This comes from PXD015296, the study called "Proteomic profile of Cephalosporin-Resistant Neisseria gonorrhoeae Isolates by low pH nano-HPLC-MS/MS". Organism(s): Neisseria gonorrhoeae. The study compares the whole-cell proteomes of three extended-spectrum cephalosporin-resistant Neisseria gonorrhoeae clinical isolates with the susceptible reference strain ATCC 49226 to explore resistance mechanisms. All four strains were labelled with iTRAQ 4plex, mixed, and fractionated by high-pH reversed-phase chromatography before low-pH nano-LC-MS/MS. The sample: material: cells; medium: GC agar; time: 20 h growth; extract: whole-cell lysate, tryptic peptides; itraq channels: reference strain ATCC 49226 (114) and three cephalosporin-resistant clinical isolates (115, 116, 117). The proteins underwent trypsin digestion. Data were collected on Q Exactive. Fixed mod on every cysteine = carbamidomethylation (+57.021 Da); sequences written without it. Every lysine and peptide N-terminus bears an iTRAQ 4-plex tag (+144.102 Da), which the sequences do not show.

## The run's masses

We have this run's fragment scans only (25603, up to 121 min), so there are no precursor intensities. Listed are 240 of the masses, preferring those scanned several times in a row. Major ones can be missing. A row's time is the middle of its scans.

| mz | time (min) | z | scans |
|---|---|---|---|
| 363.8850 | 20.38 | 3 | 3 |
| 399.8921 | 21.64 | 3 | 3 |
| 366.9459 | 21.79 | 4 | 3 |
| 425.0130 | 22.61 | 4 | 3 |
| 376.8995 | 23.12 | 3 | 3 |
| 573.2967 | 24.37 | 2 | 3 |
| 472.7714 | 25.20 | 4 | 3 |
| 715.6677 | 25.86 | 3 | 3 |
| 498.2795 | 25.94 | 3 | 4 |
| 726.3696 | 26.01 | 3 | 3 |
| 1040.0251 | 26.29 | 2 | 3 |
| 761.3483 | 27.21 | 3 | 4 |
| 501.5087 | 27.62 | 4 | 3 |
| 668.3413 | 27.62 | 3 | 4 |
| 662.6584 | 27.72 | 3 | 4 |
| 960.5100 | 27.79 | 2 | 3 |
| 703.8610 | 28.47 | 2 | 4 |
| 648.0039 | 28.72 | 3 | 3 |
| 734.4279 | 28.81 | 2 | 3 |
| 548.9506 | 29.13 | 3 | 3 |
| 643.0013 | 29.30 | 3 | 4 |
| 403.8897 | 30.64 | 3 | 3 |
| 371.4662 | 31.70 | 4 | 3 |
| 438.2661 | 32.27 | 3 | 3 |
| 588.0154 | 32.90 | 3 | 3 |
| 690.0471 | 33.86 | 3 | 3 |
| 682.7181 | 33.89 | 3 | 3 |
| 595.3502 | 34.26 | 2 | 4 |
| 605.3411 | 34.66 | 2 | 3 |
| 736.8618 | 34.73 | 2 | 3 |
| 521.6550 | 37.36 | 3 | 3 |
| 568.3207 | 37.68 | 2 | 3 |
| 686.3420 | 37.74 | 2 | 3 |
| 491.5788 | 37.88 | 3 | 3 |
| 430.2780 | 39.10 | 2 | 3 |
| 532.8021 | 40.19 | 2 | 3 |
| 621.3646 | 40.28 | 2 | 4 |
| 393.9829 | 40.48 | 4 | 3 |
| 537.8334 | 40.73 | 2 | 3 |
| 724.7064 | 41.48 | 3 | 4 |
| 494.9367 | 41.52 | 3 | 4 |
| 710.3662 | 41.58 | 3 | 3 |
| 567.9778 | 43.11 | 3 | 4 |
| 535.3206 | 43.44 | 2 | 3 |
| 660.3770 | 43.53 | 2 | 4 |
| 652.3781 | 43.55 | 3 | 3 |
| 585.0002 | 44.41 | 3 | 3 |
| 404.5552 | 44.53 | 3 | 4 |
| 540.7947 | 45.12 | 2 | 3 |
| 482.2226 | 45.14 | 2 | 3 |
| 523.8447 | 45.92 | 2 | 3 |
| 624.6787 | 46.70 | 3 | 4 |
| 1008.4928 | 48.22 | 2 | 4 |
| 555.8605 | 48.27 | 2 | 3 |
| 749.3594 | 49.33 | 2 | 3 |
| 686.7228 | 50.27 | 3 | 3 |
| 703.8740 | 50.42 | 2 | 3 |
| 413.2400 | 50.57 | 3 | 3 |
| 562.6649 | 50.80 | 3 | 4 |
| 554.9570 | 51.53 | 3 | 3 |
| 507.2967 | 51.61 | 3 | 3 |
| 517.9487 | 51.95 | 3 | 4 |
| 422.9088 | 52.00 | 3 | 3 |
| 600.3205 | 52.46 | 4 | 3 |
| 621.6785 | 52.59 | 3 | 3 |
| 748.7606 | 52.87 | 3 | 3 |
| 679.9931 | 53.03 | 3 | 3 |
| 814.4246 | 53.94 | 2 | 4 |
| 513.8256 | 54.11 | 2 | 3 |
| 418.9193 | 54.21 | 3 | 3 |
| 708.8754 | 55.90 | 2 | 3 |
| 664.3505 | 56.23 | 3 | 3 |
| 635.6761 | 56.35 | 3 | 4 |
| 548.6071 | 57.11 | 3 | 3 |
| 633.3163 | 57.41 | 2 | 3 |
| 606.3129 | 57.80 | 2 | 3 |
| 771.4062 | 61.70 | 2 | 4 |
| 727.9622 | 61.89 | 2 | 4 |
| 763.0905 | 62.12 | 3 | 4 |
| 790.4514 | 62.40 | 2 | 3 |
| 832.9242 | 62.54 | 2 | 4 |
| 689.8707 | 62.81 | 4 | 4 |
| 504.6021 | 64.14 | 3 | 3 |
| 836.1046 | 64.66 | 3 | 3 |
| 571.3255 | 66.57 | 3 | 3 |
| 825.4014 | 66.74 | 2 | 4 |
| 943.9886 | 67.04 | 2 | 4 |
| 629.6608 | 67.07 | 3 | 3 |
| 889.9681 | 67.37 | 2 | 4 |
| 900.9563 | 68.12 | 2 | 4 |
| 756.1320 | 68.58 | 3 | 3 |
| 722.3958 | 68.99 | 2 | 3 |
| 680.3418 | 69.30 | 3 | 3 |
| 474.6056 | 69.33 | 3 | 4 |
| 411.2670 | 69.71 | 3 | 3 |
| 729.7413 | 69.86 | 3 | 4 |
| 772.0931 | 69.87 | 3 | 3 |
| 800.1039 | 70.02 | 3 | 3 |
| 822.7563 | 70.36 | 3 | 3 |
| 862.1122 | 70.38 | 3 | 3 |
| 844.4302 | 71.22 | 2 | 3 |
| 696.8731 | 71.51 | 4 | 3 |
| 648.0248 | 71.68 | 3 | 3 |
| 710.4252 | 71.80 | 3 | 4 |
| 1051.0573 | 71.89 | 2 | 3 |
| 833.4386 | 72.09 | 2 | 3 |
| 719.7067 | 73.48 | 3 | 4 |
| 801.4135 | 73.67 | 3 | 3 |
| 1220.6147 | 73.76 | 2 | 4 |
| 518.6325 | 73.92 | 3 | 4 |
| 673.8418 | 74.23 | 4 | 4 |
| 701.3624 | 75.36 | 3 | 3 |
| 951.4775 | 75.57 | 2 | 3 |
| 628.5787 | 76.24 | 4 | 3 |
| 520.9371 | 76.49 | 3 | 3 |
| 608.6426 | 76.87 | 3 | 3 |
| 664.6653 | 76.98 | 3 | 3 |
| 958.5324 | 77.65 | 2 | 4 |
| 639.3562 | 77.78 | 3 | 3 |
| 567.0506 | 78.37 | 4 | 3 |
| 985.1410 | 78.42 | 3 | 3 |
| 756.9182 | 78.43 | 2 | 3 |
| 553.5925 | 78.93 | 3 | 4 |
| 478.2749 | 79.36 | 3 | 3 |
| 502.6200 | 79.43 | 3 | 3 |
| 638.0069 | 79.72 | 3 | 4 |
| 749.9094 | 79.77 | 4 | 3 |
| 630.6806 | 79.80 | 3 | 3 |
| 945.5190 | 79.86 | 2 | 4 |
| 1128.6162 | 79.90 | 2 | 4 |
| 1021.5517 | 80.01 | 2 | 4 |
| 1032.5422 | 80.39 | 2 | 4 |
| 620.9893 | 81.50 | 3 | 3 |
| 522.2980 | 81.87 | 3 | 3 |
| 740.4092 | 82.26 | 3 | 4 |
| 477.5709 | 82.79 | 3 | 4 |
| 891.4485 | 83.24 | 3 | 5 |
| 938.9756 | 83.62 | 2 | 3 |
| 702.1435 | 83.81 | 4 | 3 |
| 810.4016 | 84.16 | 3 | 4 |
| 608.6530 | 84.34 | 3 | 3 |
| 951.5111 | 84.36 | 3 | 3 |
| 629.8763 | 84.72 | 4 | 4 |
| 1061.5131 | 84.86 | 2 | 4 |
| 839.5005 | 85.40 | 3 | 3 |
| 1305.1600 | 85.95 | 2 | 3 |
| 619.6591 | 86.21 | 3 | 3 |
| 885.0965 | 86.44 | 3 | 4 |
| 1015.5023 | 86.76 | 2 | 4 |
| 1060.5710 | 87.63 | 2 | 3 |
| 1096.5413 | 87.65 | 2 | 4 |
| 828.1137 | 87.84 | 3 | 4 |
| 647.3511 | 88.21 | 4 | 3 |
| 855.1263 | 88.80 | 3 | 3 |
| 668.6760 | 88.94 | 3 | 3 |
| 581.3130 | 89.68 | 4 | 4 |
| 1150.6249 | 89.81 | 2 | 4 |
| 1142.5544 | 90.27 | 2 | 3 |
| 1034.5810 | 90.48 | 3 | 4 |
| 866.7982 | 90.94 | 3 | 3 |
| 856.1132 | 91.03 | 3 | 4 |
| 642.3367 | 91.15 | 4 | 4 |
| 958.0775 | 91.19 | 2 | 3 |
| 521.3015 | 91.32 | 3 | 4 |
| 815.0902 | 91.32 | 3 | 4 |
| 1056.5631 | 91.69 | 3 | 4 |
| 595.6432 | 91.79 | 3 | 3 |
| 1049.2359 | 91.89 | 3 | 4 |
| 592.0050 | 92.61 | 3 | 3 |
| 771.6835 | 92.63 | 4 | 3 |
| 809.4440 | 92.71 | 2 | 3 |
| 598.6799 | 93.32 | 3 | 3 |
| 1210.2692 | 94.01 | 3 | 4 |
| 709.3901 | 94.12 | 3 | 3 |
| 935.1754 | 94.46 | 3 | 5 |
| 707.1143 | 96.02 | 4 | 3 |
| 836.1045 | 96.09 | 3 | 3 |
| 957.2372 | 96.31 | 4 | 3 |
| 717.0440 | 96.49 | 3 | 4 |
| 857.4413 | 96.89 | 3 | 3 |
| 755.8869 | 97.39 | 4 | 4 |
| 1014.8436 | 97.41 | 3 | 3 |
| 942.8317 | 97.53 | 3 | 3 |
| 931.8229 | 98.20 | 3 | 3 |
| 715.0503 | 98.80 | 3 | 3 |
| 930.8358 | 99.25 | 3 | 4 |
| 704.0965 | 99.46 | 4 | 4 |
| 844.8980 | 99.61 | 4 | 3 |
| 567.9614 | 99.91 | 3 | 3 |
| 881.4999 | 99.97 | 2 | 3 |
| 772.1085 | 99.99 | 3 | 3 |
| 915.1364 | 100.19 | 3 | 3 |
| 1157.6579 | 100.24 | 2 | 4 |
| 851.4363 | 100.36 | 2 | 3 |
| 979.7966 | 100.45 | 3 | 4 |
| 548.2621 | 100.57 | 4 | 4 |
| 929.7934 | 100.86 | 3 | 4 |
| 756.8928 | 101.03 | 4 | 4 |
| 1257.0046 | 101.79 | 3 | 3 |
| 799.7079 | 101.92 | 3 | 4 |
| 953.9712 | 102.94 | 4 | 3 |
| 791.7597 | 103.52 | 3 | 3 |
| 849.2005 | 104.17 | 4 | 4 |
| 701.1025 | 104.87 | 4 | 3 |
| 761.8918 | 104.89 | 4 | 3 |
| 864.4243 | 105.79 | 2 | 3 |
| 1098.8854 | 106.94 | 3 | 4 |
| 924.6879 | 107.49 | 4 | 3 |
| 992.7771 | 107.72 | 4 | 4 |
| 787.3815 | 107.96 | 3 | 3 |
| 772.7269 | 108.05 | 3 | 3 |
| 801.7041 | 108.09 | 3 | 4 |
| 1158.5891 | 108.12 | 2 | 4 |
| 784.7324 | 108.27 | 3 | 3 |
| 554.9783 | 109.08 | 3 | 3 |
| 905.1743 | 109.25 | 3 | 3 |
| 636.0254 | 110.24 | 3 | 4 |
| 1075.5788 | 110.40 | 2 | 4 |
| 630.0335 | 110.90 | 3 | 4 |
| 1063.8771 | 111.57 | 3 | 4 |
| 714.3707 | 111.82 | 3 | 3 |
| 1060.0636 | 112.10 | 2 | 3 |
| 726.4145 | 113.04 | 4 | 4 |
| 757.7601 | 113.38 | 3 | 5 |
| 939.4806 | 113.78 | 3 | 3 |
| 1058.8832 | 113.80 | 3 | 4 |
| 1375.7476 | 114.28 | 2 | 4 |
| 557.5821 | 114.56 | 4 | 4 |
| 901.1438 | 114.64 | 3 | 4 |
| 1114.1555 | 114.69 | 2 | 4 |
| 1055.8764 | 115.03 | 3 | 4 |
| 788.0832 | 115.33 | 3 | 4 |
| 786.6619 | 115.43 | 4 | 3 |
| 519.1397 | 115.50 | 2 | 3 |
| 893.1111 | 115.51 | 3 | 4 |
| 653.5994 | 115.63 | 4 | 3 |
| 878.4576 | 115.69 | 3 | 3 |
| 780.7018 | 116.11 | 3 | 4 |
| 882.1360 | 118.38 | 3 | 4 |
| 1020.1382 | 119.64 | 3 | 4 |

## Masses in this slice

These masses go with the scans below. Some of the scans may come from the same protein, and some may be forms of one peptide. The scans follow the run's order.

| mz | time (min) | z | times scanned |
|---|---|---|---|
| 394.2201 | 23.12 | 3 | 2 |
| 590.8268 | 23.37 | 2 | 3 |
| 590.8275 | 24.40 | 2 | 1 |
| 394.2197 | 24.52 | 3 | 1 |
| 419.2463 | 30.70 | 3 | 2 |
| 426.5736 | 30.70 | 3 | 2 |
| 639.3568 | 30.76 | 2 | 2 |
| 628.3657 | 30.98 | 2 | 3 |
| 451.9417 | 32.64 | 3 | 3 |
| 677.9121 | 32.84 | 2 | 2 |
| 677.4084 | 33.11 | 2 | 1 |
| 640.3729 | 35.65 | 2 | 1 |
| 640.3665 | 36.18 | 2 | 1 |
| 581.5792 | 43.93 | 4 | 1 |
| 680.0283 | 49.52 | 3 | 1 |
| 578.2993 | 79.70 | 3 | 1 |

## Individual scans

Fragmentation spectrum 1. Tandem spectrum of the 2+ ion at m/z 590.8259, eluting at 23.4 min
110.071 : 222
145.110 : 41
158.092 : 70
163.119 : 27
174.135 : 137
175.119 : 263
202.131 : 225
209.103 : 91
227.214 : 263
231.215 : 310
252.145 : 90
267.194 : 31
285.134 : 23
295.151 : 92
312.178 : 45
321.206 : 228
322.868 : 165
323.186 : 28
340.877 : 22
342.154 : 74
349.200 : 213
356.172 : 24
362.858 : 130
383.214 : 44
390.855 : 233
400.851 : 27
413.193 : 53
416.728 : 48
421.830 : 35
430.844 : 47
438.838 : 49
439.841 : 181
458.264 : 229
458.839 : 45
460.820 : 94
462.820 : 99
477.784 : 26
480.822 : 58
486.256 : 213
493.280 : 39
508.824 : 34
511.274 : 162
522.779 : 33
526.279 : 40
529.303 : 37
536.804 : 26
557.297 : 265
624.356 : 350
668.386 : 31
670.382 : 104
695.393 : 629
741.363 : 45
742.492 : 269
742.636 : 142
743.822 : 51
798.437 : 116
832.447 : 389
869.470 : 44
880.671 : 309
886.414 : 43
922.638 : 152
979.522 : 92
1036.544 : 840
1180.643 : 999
Explained peaks:
* 175.119 = y1
* 312.178 = y2
* 383.214 = y3
* 511.274 = y4
* 624.356 = y5
* 695.393 = y6
* 832.447 = y7
* 416.728 = y7++
* 979.522 = y8
* 202.131 = b1
* 349.200 = b2
* 486.256 = b3
* 557.297 = b4
* 670.382 = b5
* 798.437 = b6
* 869.470 = b7
* 158.092 = y1-NH3
* 295.151 = y2-NH3
* 174.135 = a1
* 321.206 = a2
* 458.264 = a3
* 529.303 = a4
* 1180.643 = p
* 209.103 = int. HA
* 285.134 = int. FH
* 356.172 = int. FHA
* 110.071 = immonium H
* 145.110 = intact tag
Shortlist: {"GFHAIQAHR": 0.99}

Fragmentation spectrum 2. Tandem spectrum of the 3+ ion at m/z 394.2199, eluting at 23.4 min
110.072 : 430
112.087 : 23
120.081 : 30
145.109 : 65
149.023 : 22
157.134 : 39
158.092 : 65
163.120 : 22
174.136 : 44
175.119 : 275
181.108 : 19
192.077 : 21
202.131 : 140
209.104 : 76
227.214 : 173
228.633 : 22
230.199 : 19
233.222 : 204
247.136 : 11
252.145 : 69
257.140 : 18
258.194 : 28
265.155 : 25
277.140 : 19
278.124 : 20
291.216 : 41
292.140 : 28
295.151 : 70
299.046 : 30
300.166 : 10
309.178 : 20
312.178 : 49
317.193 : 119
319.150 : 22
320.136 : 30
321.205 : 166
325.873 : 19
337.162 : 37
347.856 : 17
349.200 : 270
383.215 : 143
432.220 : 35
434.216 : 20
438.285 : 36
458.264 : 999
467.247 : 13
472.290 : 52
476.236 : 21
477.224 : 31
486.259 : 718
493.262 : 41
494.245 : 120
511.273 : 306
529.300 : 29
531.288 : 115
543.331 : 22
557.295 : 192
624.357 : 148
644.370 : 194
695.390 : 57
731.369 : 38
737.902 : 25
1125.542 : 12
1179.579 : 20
The same neutral mass as scan 1, at another charge and at about the same time. The peaks in common include scan 1's b3, b4, y1, y2, y3, y4, y5 and y6.
Explained peaks:
* 175.119 = y1
* 312.178 = y2
* 383.215 = y3
* 511.273 = y4
* 624.357 = y5
* 695.390 = y6
* 202.131 = b1
* 349.200 = b2
* 486.259 = b3
* 557.295 = b4
* 158.092 = y1-NH3
* 295.151 = y2-NH3
* 493.262 = y4-H2O
* 494.245 = y4-NH3
* 174.136 = a1
* 321.205 = a2
* 458.264 = a3
* 529.300 = a4
* 181.108 = int. HA-CO
* 209.104 = int. HA
* 337.162 = int. QAH
* 110.072 = immonium H
* 112.087 = immonium R-NH3
* 120.081 = immonium F
* 145.109 = intact tag
Shortlist: {"GFHAIQAHR": 0.99}

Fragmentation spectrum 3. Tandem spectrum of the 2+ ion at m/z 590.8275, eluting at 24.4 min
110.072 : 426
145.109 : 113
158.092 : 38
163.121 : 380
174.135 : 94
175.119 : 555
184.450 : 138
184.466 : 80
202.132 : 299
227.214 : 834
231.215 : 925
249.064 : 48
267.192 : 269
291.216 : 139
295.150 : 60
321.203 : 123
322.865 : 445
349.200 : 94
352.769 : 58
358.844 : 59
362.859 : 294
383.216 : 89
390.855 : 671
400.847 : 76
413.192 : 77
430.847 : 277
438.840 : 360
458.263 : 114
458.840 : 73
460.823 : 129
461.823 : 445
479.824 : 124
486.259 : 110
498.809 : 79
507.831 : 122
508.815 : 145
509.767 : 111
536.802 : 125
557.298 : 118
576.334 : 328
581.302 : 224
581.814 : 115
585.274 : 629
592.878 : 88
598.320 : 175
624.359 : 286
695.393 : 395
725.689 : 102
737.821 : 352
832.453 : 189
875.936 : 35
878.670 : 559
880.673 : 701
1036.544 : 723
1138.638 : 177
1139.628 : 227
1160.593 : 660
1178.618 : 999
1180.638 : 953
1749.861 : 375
Same neutral mass as scan 2, at another charge. The peaks in common include scan 2's b1, b2, b3, b4, y1, y3, y5 and y6.
Explained peaks:
* 175.119 = y1
* 383.216 = y3
* 624.359 = y5
* 695.393 = y6
* 832.453 = y7
* 202.132 = b1
* 349.200 = b2
* 486.259 = b3
* 557.298 = b4
* 158.092 = y1-NH3
* 295.150 = y2-NH3
* 174.135 = a1
* 321.203 = a2
* 458.263 = a3
* 110.072 = immonium H
* 145.109 = intact tag
Shortlist: {"GFHAIQAHR": 0.99}

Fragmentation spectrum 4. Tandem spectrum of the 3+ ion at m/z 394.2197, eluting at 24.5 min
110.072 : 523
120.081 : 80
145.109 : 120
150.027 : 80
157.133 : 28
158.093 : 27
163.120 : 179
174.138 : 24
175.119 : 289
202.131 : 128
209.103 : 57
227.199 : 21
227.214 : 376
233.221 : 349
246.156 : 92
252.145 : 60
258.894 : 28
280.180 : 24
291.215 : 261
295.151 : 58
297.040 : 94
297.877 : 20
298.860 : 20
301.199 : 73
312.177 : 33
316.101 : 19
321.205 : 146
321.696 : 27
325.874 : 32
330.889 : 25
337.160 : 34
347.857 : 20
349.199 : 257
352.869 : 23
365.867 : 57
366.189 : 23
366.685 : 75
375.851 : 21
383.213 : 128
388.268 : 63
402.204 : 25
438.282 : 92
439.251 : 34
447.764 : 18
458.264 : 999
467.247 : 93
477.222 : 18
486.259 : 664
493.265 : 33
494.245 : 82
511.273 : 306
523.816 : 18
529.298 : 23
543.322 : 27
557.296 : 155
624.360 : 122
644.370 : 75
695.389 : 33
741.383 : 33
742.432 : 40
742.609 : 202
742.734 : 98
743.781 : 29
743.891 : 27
The same neutral mass as scan 1, in a different charge state. Shared peaks include that scan's b3, b4, y1, y2, y3, y4, y5 and y6.
Explained peaks:
* 175.119 = y1
* 312.177 = y2
* 383.213 = y3
* 511.273 = y4
* 624.360 = y5
* 695.389 = y6
* 202.131 = b1
* 349.199 = b2
* 486.259 = b3
* 557.296 = b4
* 158.093 = y1-NH3
* 295.151 = y2-NH3
* 366.189 = y3-NH3
* 493.265 = y4-H2O
* 494.245 = y4-NH3
* 174.138 = a1
* 321.205 = a2
* 458.264 = a3
* 529.298 = a4
* 209.103 = int. HA
* 337.160 = int. QAH
* 110.072 = immonium H
* 120.081 = immonium F
* 145.109 = intact tag
Shortlist: {"GFHAIQAHR": 0.99}

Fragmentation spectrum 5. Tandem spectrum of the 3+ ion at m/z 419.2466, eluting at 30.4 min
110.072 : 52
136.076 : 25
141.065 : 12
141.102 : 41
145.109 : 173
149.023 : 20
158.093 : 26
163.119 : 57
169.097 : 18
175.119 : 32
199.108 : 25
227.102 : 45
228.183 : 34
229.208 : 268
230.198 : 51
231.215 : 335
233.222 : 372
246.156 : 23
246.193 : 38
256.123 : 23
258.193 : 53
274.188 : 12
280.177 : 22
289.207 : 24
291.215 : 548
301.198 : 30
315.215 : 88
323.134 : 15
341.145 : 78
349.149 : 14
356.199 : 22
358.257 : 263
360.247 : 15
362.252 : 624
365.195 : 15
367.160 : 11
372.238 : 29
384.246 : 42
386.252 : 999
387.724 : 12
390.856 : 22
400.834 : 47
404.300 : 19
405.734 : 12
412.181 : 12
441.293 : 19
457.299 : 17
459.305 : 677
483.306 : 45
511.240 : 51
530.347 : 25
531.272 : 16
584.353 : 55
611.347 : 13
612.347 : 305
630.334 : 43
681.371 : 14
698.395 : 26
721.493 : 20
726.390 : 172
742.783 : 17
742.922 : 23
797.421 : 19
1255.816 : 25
Explained peaks:
* 291.215 = y1
* 362.252 = y2
* 459.305 = y3
* 530.347 = y4
* 258.193 = b1
* 315.215 = b2
* 386.252 = b3
* 483.306 = b4
* 612.347 = b5
* 726.390 = b6
* 797.421 = b7
* 274.188 = y1-NH3
* 441.293 = y3-H2O
* 230.198 = a1
* 358.257 = a3
* 584.353 = a5
* 698.395 = a6
* 141.102 = int. AP-CO
* 169.097 = int. AP
* 199.108 = int. PE-CO
* 227.102 = int. PE
* 323.134 = int. PEN-H2O
* 341.145 = int. PEN
* 412.181 = int. APEN
* 145.109 = intact tag
Shortlist: {"IGAPENAPAK": 0.99}

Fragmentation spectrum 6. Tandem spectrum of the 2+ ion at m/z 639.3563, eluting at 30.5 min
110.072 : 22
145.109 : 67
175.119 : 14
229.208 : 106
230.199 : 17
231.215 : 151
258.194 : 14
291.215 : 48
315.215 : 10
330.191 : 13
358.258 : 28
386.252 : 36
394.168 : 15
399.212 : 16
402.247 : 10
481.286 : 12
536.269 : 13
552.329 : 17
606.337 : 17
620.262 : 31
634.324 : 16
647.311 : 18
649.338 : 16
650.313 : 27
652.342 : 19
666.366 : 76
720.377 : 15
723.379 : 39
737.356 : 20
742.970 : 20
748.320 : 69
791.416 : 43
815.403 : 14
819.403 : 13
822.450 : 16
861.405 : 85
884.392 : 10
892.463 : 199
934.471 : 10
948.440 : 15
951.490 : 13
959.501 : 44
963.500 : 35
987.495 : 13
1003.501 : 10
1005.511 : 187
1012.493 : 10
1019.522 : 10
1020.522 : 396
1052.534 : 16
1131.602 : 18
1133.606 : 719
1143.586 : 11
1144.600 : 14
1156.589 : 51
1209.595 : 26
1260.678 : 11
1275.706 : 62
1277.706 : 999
Against scan 5, the neutral mass is about 21.98 Da heavier. Shared peaks include that scan's b1, b2, b3 and y1. Shifted by that mass: that scan's b5 to 634.324, b7 to 819.403.
Explained peaks:
* 291.215 = y1
* 892.463 = y7
* 963.500 = y8
* 1020.522 = y9
* 258.194 = b1
* 315.215 = b2
* 386.252 = b3
* 634.324 = b5
* 819.403 = b7
* 987.495 = b9
* 1003.501 = y9-NH3
* 230.199 = a1
* 358.258 = a3
* 606.337 = a5
* 791.416 = a7
* 959.501 = a9
* 1277.706 = p
* 145.109 = intact tag
Shortlist: {"IGAPENAPAK, carrying a sodium ion in place of a proton (+21.982 Da) at an undetermined site": 0.90}

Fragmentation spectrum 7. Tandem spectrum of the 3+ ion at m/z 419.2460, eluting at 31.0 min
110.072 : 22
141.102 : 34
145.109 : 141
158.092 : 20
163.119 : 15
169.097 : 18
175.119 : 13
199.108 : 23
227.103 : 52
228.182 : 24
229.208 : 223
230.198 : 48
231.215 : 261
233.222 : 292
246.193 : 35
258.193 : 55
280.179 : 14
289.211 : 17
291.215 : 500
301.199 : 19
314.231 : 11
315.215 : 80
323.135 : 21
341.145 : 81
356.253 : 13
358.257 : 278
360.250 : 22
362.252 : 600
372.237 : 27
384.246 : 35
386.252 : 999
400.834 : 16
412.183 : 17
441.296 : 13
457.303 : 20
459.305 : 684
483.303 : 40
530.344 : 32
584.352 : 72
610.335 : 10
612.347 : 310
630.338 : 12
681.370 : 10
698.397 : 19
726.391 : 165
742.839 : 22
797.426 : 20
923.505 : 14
The same precursor as scan 5. Shared peaks include scan 5's b4, b5, b6, b7, y1, y2, y3 and y4.
Explained peaks:
* 291.215 = y1
* 362.252 = y2
* 459.305 = y3
* 530.344 = y4
* 258.193 = b1
* 315.215 = b2
* 386.252 = b3
* 483.303 = b4
* 612.347 = b5
* 726.391 = b6
* 797.426 = b7
* 441.296 = y3-H2O
* 923.505 = y8-H2O
* 230.198 = a1
* 358.257 = a3
* 584.352 = a5
* 698.397 = a6
* 141.102 = int. AP-CO
* 169.097 = int. AP
* 199.108 = int. PE-CO
* 227.103 = int. PE
* 323.135 = int. PEN-H2O
* 341.145 = int. PEN
* 412.183 = int. APEN
* 145.109 = intact tag
Shortlist: {"IGAPENAPAK": 0.99}

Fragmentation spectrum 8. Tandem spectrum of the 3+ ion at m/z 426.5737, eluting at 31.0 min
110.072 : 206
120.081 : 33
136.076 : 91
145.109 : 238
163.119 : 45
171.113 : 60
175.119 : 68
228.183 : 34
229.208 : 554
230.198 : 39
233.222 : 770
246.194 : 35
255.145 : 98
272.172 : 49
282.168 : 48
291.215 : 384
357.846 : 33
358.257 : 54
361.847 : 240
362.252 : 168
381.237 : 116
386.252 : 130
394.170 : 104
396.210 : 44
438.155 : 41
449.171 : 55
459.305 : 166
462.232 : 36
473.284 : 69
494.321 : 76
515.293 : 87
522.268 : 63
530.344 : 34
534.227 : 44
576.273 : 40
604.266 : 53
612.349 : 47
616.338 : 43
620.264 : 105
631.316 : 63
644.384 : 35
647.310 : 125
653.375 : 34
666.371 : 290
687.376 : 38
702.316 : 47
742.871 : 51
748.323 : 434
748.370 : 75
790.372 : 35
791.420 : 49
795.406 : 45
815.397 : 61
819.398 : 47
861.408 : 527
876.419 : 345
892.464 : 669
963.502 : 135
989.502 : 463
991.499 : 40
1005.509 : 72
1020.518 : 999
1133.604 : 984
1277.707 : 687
Same neutral mass as scan 6, in a different charge state and at about the same time. Shared peaks include that scan's b3, b7, y1, y7, y8 and y9.
Explained peaks:
* 291.215 = y1
* 362.252 = y2
* 459.305 = y3
* 530.344 = y4
* 644.384 = y5
* 795.406 = y6
* 892.464 = y7
* 963.502 = y8
* 1020.518 = y9
* 386.252 = b3
* 748.370 = b6
* 819.398 = b7
* 230.198 = a1
* 358.257 = a3
* 791.420 = a7
* 1277.707 = p
* 145.109 = intact tag
Shortlist: {"IGAPENAPAK plus a sodium ion in place of a proton (+21.982 Da), site not determined": 0.90}

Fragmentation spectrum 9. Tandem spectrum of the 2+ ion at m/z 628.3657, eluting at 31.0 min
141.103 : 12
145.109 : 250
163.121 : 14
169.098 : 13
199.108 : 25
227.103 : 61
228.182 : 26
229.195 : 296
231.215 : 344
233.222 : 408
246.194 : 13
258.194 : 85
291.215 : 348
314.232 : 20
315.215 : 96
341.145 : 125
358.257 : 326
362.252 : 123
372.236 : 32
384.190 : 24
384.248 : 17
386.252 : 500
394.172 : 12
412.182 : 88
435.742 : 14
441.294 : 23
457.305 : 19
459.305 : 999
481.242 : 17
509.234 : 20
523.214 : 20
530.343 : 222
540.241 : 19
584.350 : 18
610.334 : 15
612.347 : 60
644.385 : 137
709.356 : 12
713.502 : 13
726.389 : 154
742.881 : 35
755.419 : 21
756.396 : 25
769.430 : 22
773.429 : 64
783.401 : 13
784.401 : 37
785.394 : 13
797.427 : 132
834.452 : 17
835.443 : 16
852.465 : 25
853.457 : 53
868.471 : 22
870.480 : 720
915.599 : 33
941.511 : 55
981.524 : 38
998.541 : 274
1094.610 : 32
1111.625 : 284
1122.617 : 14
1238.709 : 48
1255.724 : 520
Same neutral mass as scan 7, at another charge and at about the same time. Shared peaks include scan 7's b3, b5, b6, b7, y1, y2, y3 and y4.
Explained peaks:
* 291.215 = y1
* 362.252 = y2
* 459.305 = y3
* 530.343 = y4
* 644.385 = y5
* 773.429 = y6
* 870.480 = y7
* 435.742 = y7++
* 941.511 = y8
* 998.541 = y9
* 258.194 = b1
* 315.215 = b2
* 386.252 = b3
* 612.347 = b5
* 726.389 = b6
* 797.427 = b7
* 441.294 = y3-H2O
* 755.419 = y6-H2O
* 756.396 = y6-NH3
* 852.465 = y7-H2O
* 853.457 = y7-NH3
* 358.257 = a3
* 584.350 = a5
* 769.430 = a7
* 1255.724 = p
* 141.103 = int. AP-CO
* 169.098 = int. AP
* 199.108 = int. PE-CO
* 227.103 = int. PE
* 341.145 = int. PEN
* 412.182 = int. APEN
* 509.234 = int. PENAP
* 145.109 = intact tag
Shortlist: {"IGAPENAPAK": 0.99}

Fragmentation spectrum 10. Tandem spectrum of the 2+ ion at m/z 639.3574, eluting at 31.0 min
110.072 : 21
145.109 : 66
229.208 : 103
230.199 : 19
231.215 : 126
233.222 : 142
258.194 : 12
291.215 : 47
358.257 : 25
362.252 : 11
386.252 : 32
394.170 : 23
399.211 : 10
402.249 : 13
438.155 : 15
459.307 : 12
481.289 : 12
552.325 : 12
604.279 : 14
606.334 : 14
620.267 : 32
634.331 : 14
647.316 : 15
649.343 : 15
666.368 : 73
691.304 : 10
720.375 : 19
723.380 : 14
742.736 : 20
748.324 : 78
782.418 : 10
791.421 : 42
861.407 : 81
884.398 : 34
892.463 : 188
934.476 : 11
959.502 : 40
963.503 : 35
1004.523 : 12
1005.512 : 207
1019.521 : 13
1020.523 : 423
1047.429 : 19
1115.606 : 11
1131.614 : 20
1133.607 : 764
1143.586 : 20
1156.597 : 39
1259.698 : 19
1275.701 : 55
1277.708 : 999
Same neutral mass as scan 8, at another charge and at about the same time. Recurring here: that scan's b3, y1, y2, y3, y7, y8 and y9.
Explained peaks:
* 291.215 = y1
* 362.252 = y2
* 459.307 = y3
* 892.463 = y7
* 963.503 = y8
* 1020.523 = y9
* 258.194 = b1
* 386.252 = b3
* 634.331 = b5
* 230.199 = a1
* 358.257 = a3
* 606.334 = a5
* 1277.708 = p
* 145.109 = intact tag
Shortlist: {"IGAPENAPAK with a sodium ion in place of a proton (+21.982 Da) (unlocalised)": 0.90}

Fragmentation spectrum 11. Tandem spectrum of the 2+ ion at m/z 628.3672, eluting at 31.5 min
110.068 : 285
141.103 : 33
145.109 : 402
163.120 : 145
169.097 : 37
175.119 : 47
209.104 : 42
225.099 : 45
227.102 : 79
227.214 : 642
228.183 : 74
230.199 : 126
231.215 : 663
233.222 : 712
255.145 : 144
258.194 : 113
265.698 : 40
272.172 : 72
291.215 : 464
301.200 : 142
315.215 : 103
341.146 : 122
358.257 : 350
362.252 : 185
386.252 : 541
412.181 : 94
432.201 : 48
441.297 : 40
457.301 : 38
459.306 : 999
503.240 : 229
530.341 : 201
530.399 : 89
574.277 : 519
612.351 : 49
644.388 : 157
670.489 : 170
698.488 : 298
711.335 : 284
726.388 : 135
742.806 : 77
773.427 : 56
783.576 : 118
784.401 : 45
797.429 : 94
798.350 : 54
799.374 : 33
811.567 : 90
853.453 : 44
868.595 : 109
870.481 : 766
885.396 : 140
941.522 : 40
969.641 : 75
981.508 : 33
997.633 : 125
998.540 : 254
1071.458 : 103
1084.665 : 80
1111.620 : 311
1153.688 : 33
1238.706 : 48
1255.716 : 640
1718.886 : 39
The same neutral mass as scan 5, at another charge. Shared peaks include that scan's b3, b5, b6, b7, y1, y2, y3 and y4.
Explained peaks:
* 291.215 = y1
* 362.252 = y2
* 459.306 = y3
* 530.341 = y4
* 644.388 = y5
* 773.427 = y6
* 870.481 = y7
* 941.522 = y8
* 998.540 = y9
* 258.194 = b1
* 315.215 = b2
* 386.252 = b3
* 612.351 = b5
* 726.388 = b6
* 797.429 = b7
* 441.297 = y3-H2O
* 853.453 = y7-NH3
* 981.508 = y9-NH3
* 230.199 = a1
* 358.257 = a3
* 341.146 = int. PEN
* 412.181 = int. APEN
* 145.109 = intact tag
Shortlist: {"IGAPENAPAK": 0.99}

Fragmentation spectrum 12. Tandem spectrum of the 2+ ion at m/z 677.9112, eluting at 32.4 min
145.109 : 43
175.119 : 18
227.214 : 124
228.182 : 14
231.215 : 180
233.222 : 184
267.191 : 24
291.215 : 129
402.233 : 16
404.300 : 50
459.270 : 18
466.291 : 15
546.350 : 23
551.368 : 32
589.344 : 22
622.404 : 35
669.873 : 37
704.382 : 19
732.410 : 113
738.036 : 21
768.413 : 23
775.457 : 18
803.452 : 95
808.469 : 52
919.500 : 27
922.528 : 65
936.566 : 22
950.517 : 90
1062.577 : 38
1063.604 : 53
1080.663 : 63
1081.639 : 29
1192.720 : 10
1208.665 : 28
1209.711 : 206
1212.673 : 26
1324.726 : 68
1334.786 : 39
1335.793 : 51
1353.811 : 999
Explained peaks:
* 291.215 = y1
* 404.300 = y2
* 551.368 = y3
* 622.404 = y4
* 808.469 = y6
* 1080.663 = y7
* 546.350 = b2
* 732.410 = b4
* 803.452 = b5
* 402.233 = b5++
* 950.517 = b6
* 1063.604 = b7
* 775.457 = a5
* 922.528 = a6
* 1353.811 = p
* 459.270 = int. KGE
* 145.109 = intact tag
Shortlist: {"EKGEAFLK via the M+1 peak": 0.99}

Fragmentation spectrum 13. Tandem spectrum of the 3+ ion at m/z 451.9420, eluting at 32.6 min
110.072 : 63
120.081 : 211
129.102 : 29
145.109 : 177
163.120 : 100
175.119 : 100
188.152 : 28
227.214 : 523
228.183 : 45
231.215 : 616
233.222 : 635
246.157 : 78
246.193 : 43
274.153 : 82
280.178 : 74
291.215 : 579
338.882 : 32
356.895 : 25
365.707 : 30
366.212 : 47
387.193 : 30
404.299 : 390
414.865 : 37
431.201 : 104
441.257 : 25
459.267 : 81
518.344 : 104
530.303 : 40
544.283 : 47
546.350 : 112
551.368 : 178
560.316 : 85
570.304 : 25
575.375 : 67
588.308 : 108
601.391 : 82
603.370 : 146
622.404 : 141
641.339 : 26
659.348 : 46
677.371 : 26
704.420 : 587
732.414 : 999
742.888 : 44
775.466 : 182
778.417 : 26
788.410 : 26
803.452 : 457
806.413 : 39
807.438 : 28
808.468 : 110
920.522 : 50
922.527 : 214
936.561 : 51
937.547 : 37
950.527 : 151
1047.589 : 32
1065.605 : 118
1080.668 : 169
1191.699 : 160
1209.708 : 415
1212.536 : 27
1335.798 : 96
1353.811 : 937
Explained peaks:
* 291.215 = y1
* 404.299 = y2
* 551.368 = y3
* 622.404 = y4
* 808.468 = y6
* 1080.668 = y7
* 274.153 = b1
* 546.350 = b2
* 603.370 = b3
* 732.414 = b4
* 803.452 = b5
* 950.527 = b6
* 246.157 = a1
* 575.375 = a3
* 704.420 = a4
* 922.527 = a6
* 1353.811 = p
* 441.257 = int. KGE-H2O
* 459.267 = int. KGE
* 530.303 = int. KGEA
* 120.081 = immonium F
* 145.109 = intact tag
Shortlist: {"EKGEAFLK": 0.99}

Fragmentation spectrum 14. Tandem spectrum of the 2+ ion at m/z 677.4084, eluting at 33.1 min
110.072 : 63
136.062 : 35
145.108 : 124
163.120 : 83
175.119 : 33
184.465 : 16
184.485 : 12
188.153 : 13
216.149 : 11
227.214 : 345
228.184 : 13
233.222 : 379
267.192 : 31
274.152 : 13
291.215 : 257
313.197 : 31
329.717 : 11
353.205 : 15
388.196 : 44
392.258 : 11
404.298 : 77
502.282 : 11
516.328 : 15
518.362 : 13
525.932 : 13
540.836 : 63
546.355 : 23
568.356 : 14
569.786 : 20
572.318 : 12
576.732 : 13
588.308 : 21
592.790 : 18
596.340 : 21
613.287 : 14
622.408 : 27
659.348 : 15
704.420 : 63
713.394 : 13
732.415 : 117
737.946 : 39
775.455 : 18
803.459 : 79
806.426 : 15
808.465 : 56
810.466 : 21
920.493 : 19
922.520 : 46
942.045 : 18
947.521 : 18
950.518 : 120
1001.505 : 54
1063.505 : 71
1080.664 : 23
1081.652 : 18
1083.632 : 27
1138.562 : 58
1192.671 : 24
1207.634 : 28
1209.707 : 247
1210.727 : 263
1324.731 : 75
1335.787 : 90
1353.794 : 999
The same neutral mass as scan 13, in a different charge state and at about the same time. Recurring here: scan 13's b4, b5, b6, y1, y2, y4, y6 and y7.
Explained peaks:
* 291.215 = y1
* 404.298 = y2
* 622.408 = y4
* 808.465 = y6
* 1080.664 = y7
* 540.836 = y7++
* 274.152 = b1
* 546.355 = b2
* 732.415 = b4
* 803.459 = b5
* 950.518 = b6
* 518.362 = a2
* 704.420 = a4
* 775.455 = a5
* 922.520 = a6
* 145.108 = intact tag
Shortlist: {"EKGEAFLK": 0.99}

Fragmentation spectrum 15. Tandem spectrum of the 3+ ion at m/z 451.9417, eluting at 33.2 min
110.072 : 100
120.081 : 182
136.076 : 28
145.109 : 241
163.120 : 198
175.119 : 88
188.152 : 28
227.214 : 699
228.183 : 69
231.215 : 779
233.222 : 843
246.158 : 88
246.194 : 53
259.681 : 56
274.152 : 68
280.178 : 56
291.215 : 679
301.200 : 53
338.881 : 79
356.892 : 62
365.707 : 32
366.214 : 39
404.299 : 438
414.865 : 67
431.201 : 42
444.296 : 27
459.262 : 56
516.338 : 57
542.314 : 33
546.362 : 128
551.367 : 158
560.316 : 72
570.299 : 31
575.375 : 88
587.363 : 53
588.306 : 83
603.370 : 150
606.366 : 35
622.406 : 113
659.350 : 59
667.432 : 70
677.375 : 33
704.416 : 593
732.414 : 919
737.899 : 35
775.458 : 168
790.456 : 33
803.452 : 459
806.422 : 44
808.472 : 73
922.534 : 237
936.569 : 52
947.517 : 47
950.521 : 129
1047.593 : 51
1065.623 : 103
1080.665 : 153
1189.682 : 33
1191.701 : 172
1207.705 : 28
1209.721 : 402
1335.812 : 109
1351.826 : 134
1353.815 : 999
Same precursor as scan 13. The peaks in common include that scan's b5, b6, y1, y2, y3, y4, y6 and y7.
Explained peaks:
* 291.215 = y1
* 404.299 = y2
* 551.367 = y3
* 622.406 = y4
* 808.472 = y6
* 1080.665 = y7
* 274.152 = b1
* 603.370 = b3
* 732.414 = b4
* 803.452 = b5
* 950.521 = b6
* 790.456 = y6-H2O
* 246.158 = a1
* 575.375 = a3
* 704.416 = a4
* 775.458 = a5
* 1353.815 = p
* 120.081 = immonium F
* 145.109 = intact tag
Shortlist: {"EKGEAFLK": 0.99}

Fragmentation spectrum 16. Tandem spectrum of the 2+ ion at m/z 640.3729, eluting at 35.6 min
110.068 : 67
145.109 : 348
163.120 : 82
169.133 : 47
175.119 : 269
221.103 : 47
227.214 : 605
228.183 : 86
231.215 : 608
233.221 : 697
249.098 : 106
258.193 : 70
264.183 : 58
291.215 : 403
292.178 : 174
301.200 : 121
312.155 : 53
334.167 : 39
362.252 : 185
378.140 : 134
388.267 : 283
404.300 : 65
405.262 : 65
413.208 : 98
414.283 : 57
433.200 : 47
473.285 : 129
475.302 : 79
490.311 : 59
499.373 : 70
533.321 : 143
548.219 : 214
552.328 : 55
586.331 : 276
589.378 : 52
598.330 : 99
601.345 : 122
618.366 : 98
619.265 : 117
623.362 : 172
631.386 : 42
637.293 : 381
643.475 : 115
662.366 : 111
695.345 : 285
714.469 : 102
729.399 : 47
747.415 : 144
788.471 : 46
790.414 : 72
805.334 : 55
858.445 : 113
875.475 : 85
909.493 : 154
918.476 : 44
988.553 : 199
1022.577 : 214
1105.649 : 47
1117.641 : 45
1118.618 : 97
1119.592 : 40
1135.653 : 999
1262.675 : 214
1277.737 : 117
Explained peaks:
* 291.215 = y1
* 362.252 = y2
* 490.311 = y3
* 618.366 = y4
* 747.415 = y5
* 875.475 = y6
* 988.553 = y7
* 292.178 = b1
* 405.262 = b2
* 533.321 = b3
* 662.366 = b4
* 790.414 = b5
* 918.476 = b6
* 473.285 = y3-NH3
* 601.345 = y4-NH3
* 729.399 = y5-H2O
* 858.445 = y6-NH3
* 264.183 = a1
* 145.109 = intact tag
Shortlist: {"FLQEQQAK": 0.90}

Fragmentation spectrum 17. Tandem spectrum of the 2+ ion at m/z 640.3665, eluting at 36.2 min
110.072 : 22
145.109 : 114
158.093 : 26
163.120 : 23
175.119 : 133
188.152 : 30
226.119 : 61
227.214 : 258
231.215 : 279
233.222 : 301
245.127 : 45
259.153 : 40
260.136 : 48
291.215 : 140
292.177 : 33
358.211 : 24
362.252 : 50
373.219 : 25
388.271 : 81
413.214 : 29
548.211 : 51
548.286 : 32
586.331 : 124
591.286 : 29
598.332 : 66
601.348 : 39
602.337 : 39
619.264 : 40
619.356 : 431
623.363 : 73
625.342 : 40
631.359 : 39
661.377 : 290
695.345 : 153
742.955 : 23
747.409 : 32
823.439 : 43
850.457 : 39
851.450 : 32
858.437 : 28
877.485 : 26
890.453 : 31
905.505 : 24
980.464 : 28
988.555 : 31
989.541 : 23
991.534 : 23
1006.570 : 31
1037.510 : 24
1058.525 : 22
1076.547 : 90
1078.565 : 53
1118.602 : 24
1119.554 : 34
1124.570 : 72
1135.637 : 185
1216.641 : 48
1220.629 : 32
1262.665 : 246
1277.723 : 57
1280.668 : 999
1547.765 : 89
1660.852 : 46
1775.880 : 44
Same precursor as scan 16. The peaks in common include that scan's b1, y1, y2, y5 and y7.
Explained peaks:
* 291.215 = y1
* 362.252 = y2
* 747.409 = y5
* 988.555 = y7
* 292.177 = b1
* 601.348 = y4-NH3
* 858.437 = y6-NH3
* 631.359 = p-H2O++
* 145.109 = intact tag
Shortlist: {"FLQEQQAK": 0.75, "EKDPFLSR": 0.10, "anything else": 0.15}

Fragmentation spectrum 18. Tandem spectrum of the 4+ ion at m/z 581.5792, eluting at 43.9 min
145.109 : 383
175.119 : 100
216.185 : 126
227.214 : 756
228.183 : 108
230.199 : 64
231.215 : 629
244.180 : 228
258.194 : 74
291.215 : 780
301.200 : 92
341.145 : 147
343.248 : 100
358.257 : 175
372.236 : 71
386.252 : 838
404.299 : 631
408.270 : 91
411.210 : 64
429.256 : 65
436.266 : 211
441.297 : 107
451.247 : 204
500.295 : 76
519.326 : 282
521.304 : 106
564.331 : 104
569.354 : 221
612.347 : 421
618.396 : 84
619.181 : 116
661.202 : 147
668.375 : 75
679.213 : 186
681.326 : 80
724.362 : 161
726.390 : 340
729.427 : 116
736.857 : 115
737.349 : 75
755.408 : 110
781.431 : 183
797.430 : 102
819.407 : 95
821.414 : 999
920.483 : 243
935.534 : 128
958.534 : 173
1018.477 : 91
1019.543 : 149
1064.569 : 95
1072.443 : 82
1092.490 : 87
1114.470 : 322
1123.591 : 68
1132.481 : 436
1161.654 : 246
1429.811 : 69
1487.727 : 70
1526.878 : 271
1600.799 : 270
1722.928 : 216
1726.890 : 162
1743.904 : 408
Relative to scan 11, this peptide measures about 1067.57 Da heavier. Shared peaks include scan 11's b1, b3, b5, b6, b7 and y1. Moved by the same mass: that scan's y3 to 1526.878 (y11 here).
Explained peaks:
* 291.215 = y1
* 404.299 = y2
* 519.326 = y3
* 618.396 = y4
* 958.534 = y7
* 1526.878 = y11
* 258.194 = b1
* 386.252 = b3
* 612.347 = b5
* 726.390 = b6
* 797.430 = b7
* 729.427 = y5-NH3
* 230.199 = a1
* 358.257 = a3
* 341.145 = int. PEN
* 441.297 = int. PAK
* 569.354 = int. PAKQ
* 781.431 = int. PAKQPD
* 145.109 = intact tag
Shortlist: {"IGAPENAPAKQPDQVDIK": 0.99}
Apparently also in the isolation window: VVPCICK (2+), giving b2 343.248, y2 451.247, y3 564.331, y4 724.362, y5 821.414, y6 920.483

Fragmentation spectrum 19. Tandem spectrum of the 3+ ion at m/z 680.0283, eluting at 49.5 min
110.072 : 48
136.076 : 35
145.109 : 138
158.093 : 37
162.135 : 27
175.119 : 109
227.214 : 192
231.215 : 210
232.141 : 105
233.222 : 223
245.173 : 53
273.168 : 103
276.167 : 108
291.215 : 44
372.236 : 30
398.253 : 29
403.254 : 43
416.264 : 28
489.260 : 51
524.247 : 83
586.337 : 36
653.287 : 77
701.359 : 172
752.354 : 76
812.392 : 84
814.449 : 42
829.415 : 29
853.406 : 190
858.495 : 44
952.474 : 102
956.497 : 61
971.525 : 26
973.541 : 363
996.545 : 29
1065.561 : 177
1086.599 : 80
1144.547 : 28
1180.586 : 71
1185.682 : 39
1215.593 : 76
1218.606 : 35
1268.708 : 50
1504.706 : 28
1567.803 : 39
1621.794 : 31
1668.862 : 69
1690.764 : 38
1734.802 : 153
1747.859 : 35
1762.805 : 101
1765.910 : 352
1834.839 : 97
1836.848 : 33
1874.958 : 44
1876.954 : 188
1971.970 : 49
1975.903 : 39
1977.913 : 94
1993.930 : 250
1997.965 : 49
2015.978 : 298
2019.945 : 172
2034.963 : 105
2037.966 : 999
Explained peaks:
* 175.119 = y1
* 232.141 = y2
* 524.247 = y4
* 653.287 = y5
* 752.354 = y6
* 853.406 = y7
* 952.474 = y8
* 1065.561 = y9
* 1180.586 = y10
* 1567.803 = y12
* 1668.862 = y13
* 1765.910 = y14
* 273.168 = b1
* 372.236 = b4++
* 858.495 = b5
* 1086.599 = b7
* 1185.682 = b8
* 158.093 = y1-NH3
* 956.497 = b6-NH3
* 1268.708 = b9-H2O
* 245.173 = a1
* 586.337 = int. PTKD
* 701.359 = int. PTKDD
* 814.449 = int. PTKDDI
* 136.076 = immonium Y
* 145.109 = intact tag
Shortlist: {"QPTKDDIVTVEYEGR": 0.99}

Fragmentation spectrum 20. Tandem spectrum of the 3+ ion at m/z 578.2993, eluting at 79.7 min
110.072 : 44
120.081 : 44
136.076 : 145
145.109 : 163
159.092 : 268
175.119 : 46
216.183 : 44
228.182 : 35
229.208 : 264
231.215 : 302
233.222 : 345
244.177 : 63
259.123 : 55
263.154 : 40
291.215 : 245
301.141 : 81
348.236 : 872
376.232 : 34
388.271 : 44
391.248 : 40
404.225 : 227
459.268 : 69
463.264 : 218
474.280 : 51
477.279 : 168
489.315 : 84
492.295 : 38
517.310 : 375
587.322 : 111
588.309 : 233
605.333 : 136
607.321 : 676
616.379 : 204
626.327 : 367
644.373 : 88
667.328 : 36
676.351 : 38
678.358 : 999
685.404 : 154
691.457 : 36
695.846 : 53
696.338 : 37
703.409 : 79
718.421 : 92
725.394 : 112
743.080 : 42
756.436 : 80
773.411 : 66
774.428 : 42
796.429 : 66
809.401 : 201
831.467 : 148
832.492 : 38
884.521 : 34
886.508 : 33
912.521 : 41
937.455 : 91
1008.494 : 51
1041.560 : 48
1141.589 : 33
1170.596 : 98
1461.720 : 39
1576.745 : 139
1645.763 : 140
Explained peaks:
* 291.215 = y1
* 348.236 = y2
* 463.264 = y3
* 626.327 = y4
* 725.394 = y5
* 796.429 = y6
* 244.177 = b1
* 391.248 = b2
* 492.295 = b3
* 607.321 = b4
* 678.358 = b5
* 809.401 = b6
* 937.455 = b7
* 1008.494 = b8
* 474.280 = b3-H2O
* 216.183 = a1
* 120.081 = immonium F
* 136.076 = immonium Y
* 145.109 = intact tag
Shortlist: {"VFTDAMQAVYDGK": 0.99}
Apparently also in the isolation window: TSALVSAGWLQEGK (3+), giving b3 404.225, y3 477.279, b4 517.310, b5 616.379, b6 703.409, y5 718.421, b8 831.467

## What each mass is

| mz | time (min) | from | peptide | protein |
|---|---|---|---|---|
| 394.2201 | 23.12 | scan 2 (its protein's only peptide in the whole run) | GFHAIQAHR | cysE (rests on one peptide) |
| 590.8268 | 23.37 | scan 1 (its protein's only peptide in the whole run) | GFHAIQAHR | cysE (rests on one peptide) |
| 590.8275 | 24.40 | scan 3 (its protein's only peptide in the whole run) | GFHAIQAHR | cysE (rests on one peptide) |
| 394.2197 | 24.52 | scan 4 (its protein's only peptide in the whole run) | GFHAIQAHR | cysE (rests on one peptide) |
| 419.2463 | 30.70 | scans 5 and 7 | IGAPENAPAK | fkpA |
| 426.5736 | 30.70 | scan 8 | IGAPENAPAK + a sodium ion in place of a proton (+21.982 Da) (site open) | fkpA |
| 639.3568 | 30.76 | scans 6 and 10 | IGAPENAPAK with a sodium ion in place of a proton (+21.982 Da) (unlocalised) | fkpA |
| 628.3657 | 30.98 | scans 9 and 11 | IGAPENAPAK | fkpA |
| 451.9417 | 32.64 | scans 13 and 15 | EKGEAFLK | fkpA |
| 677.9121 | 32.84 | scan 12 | EKGEAFLK via the M+1 peak | fkpA |
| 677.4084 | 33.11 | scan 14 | EKGEAFLK | fkpA |
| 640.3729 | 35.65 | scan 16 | FLQEQQAK | fkpA |
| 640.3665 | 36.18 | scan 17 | FLQEQQAK (uncertain) | fkpA, if the peptide is right |
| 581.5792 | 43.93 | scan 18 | IGAPENAPAKQPDQVDIK | fkpA |
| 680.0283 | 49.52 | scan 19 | QPTKDDIVTVEYEGR | fkpA |
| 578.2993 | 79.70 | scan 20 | VFTDAMQAVYDGK | fkpA |

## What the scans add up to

- Scans 5, 6, 7, 8, 9, 10, 11, 12, 13, 14, 15, 16, 18, 19 and 20: 6 peptides of Peptidyl-prolyl cis-trans isomerase (fkpA, A0AB74EFN3). These scans cover residues 80-92, 108-115, 129-136, 163-177 and 252-269 of its 272 residues. Scan 17 may belong here too.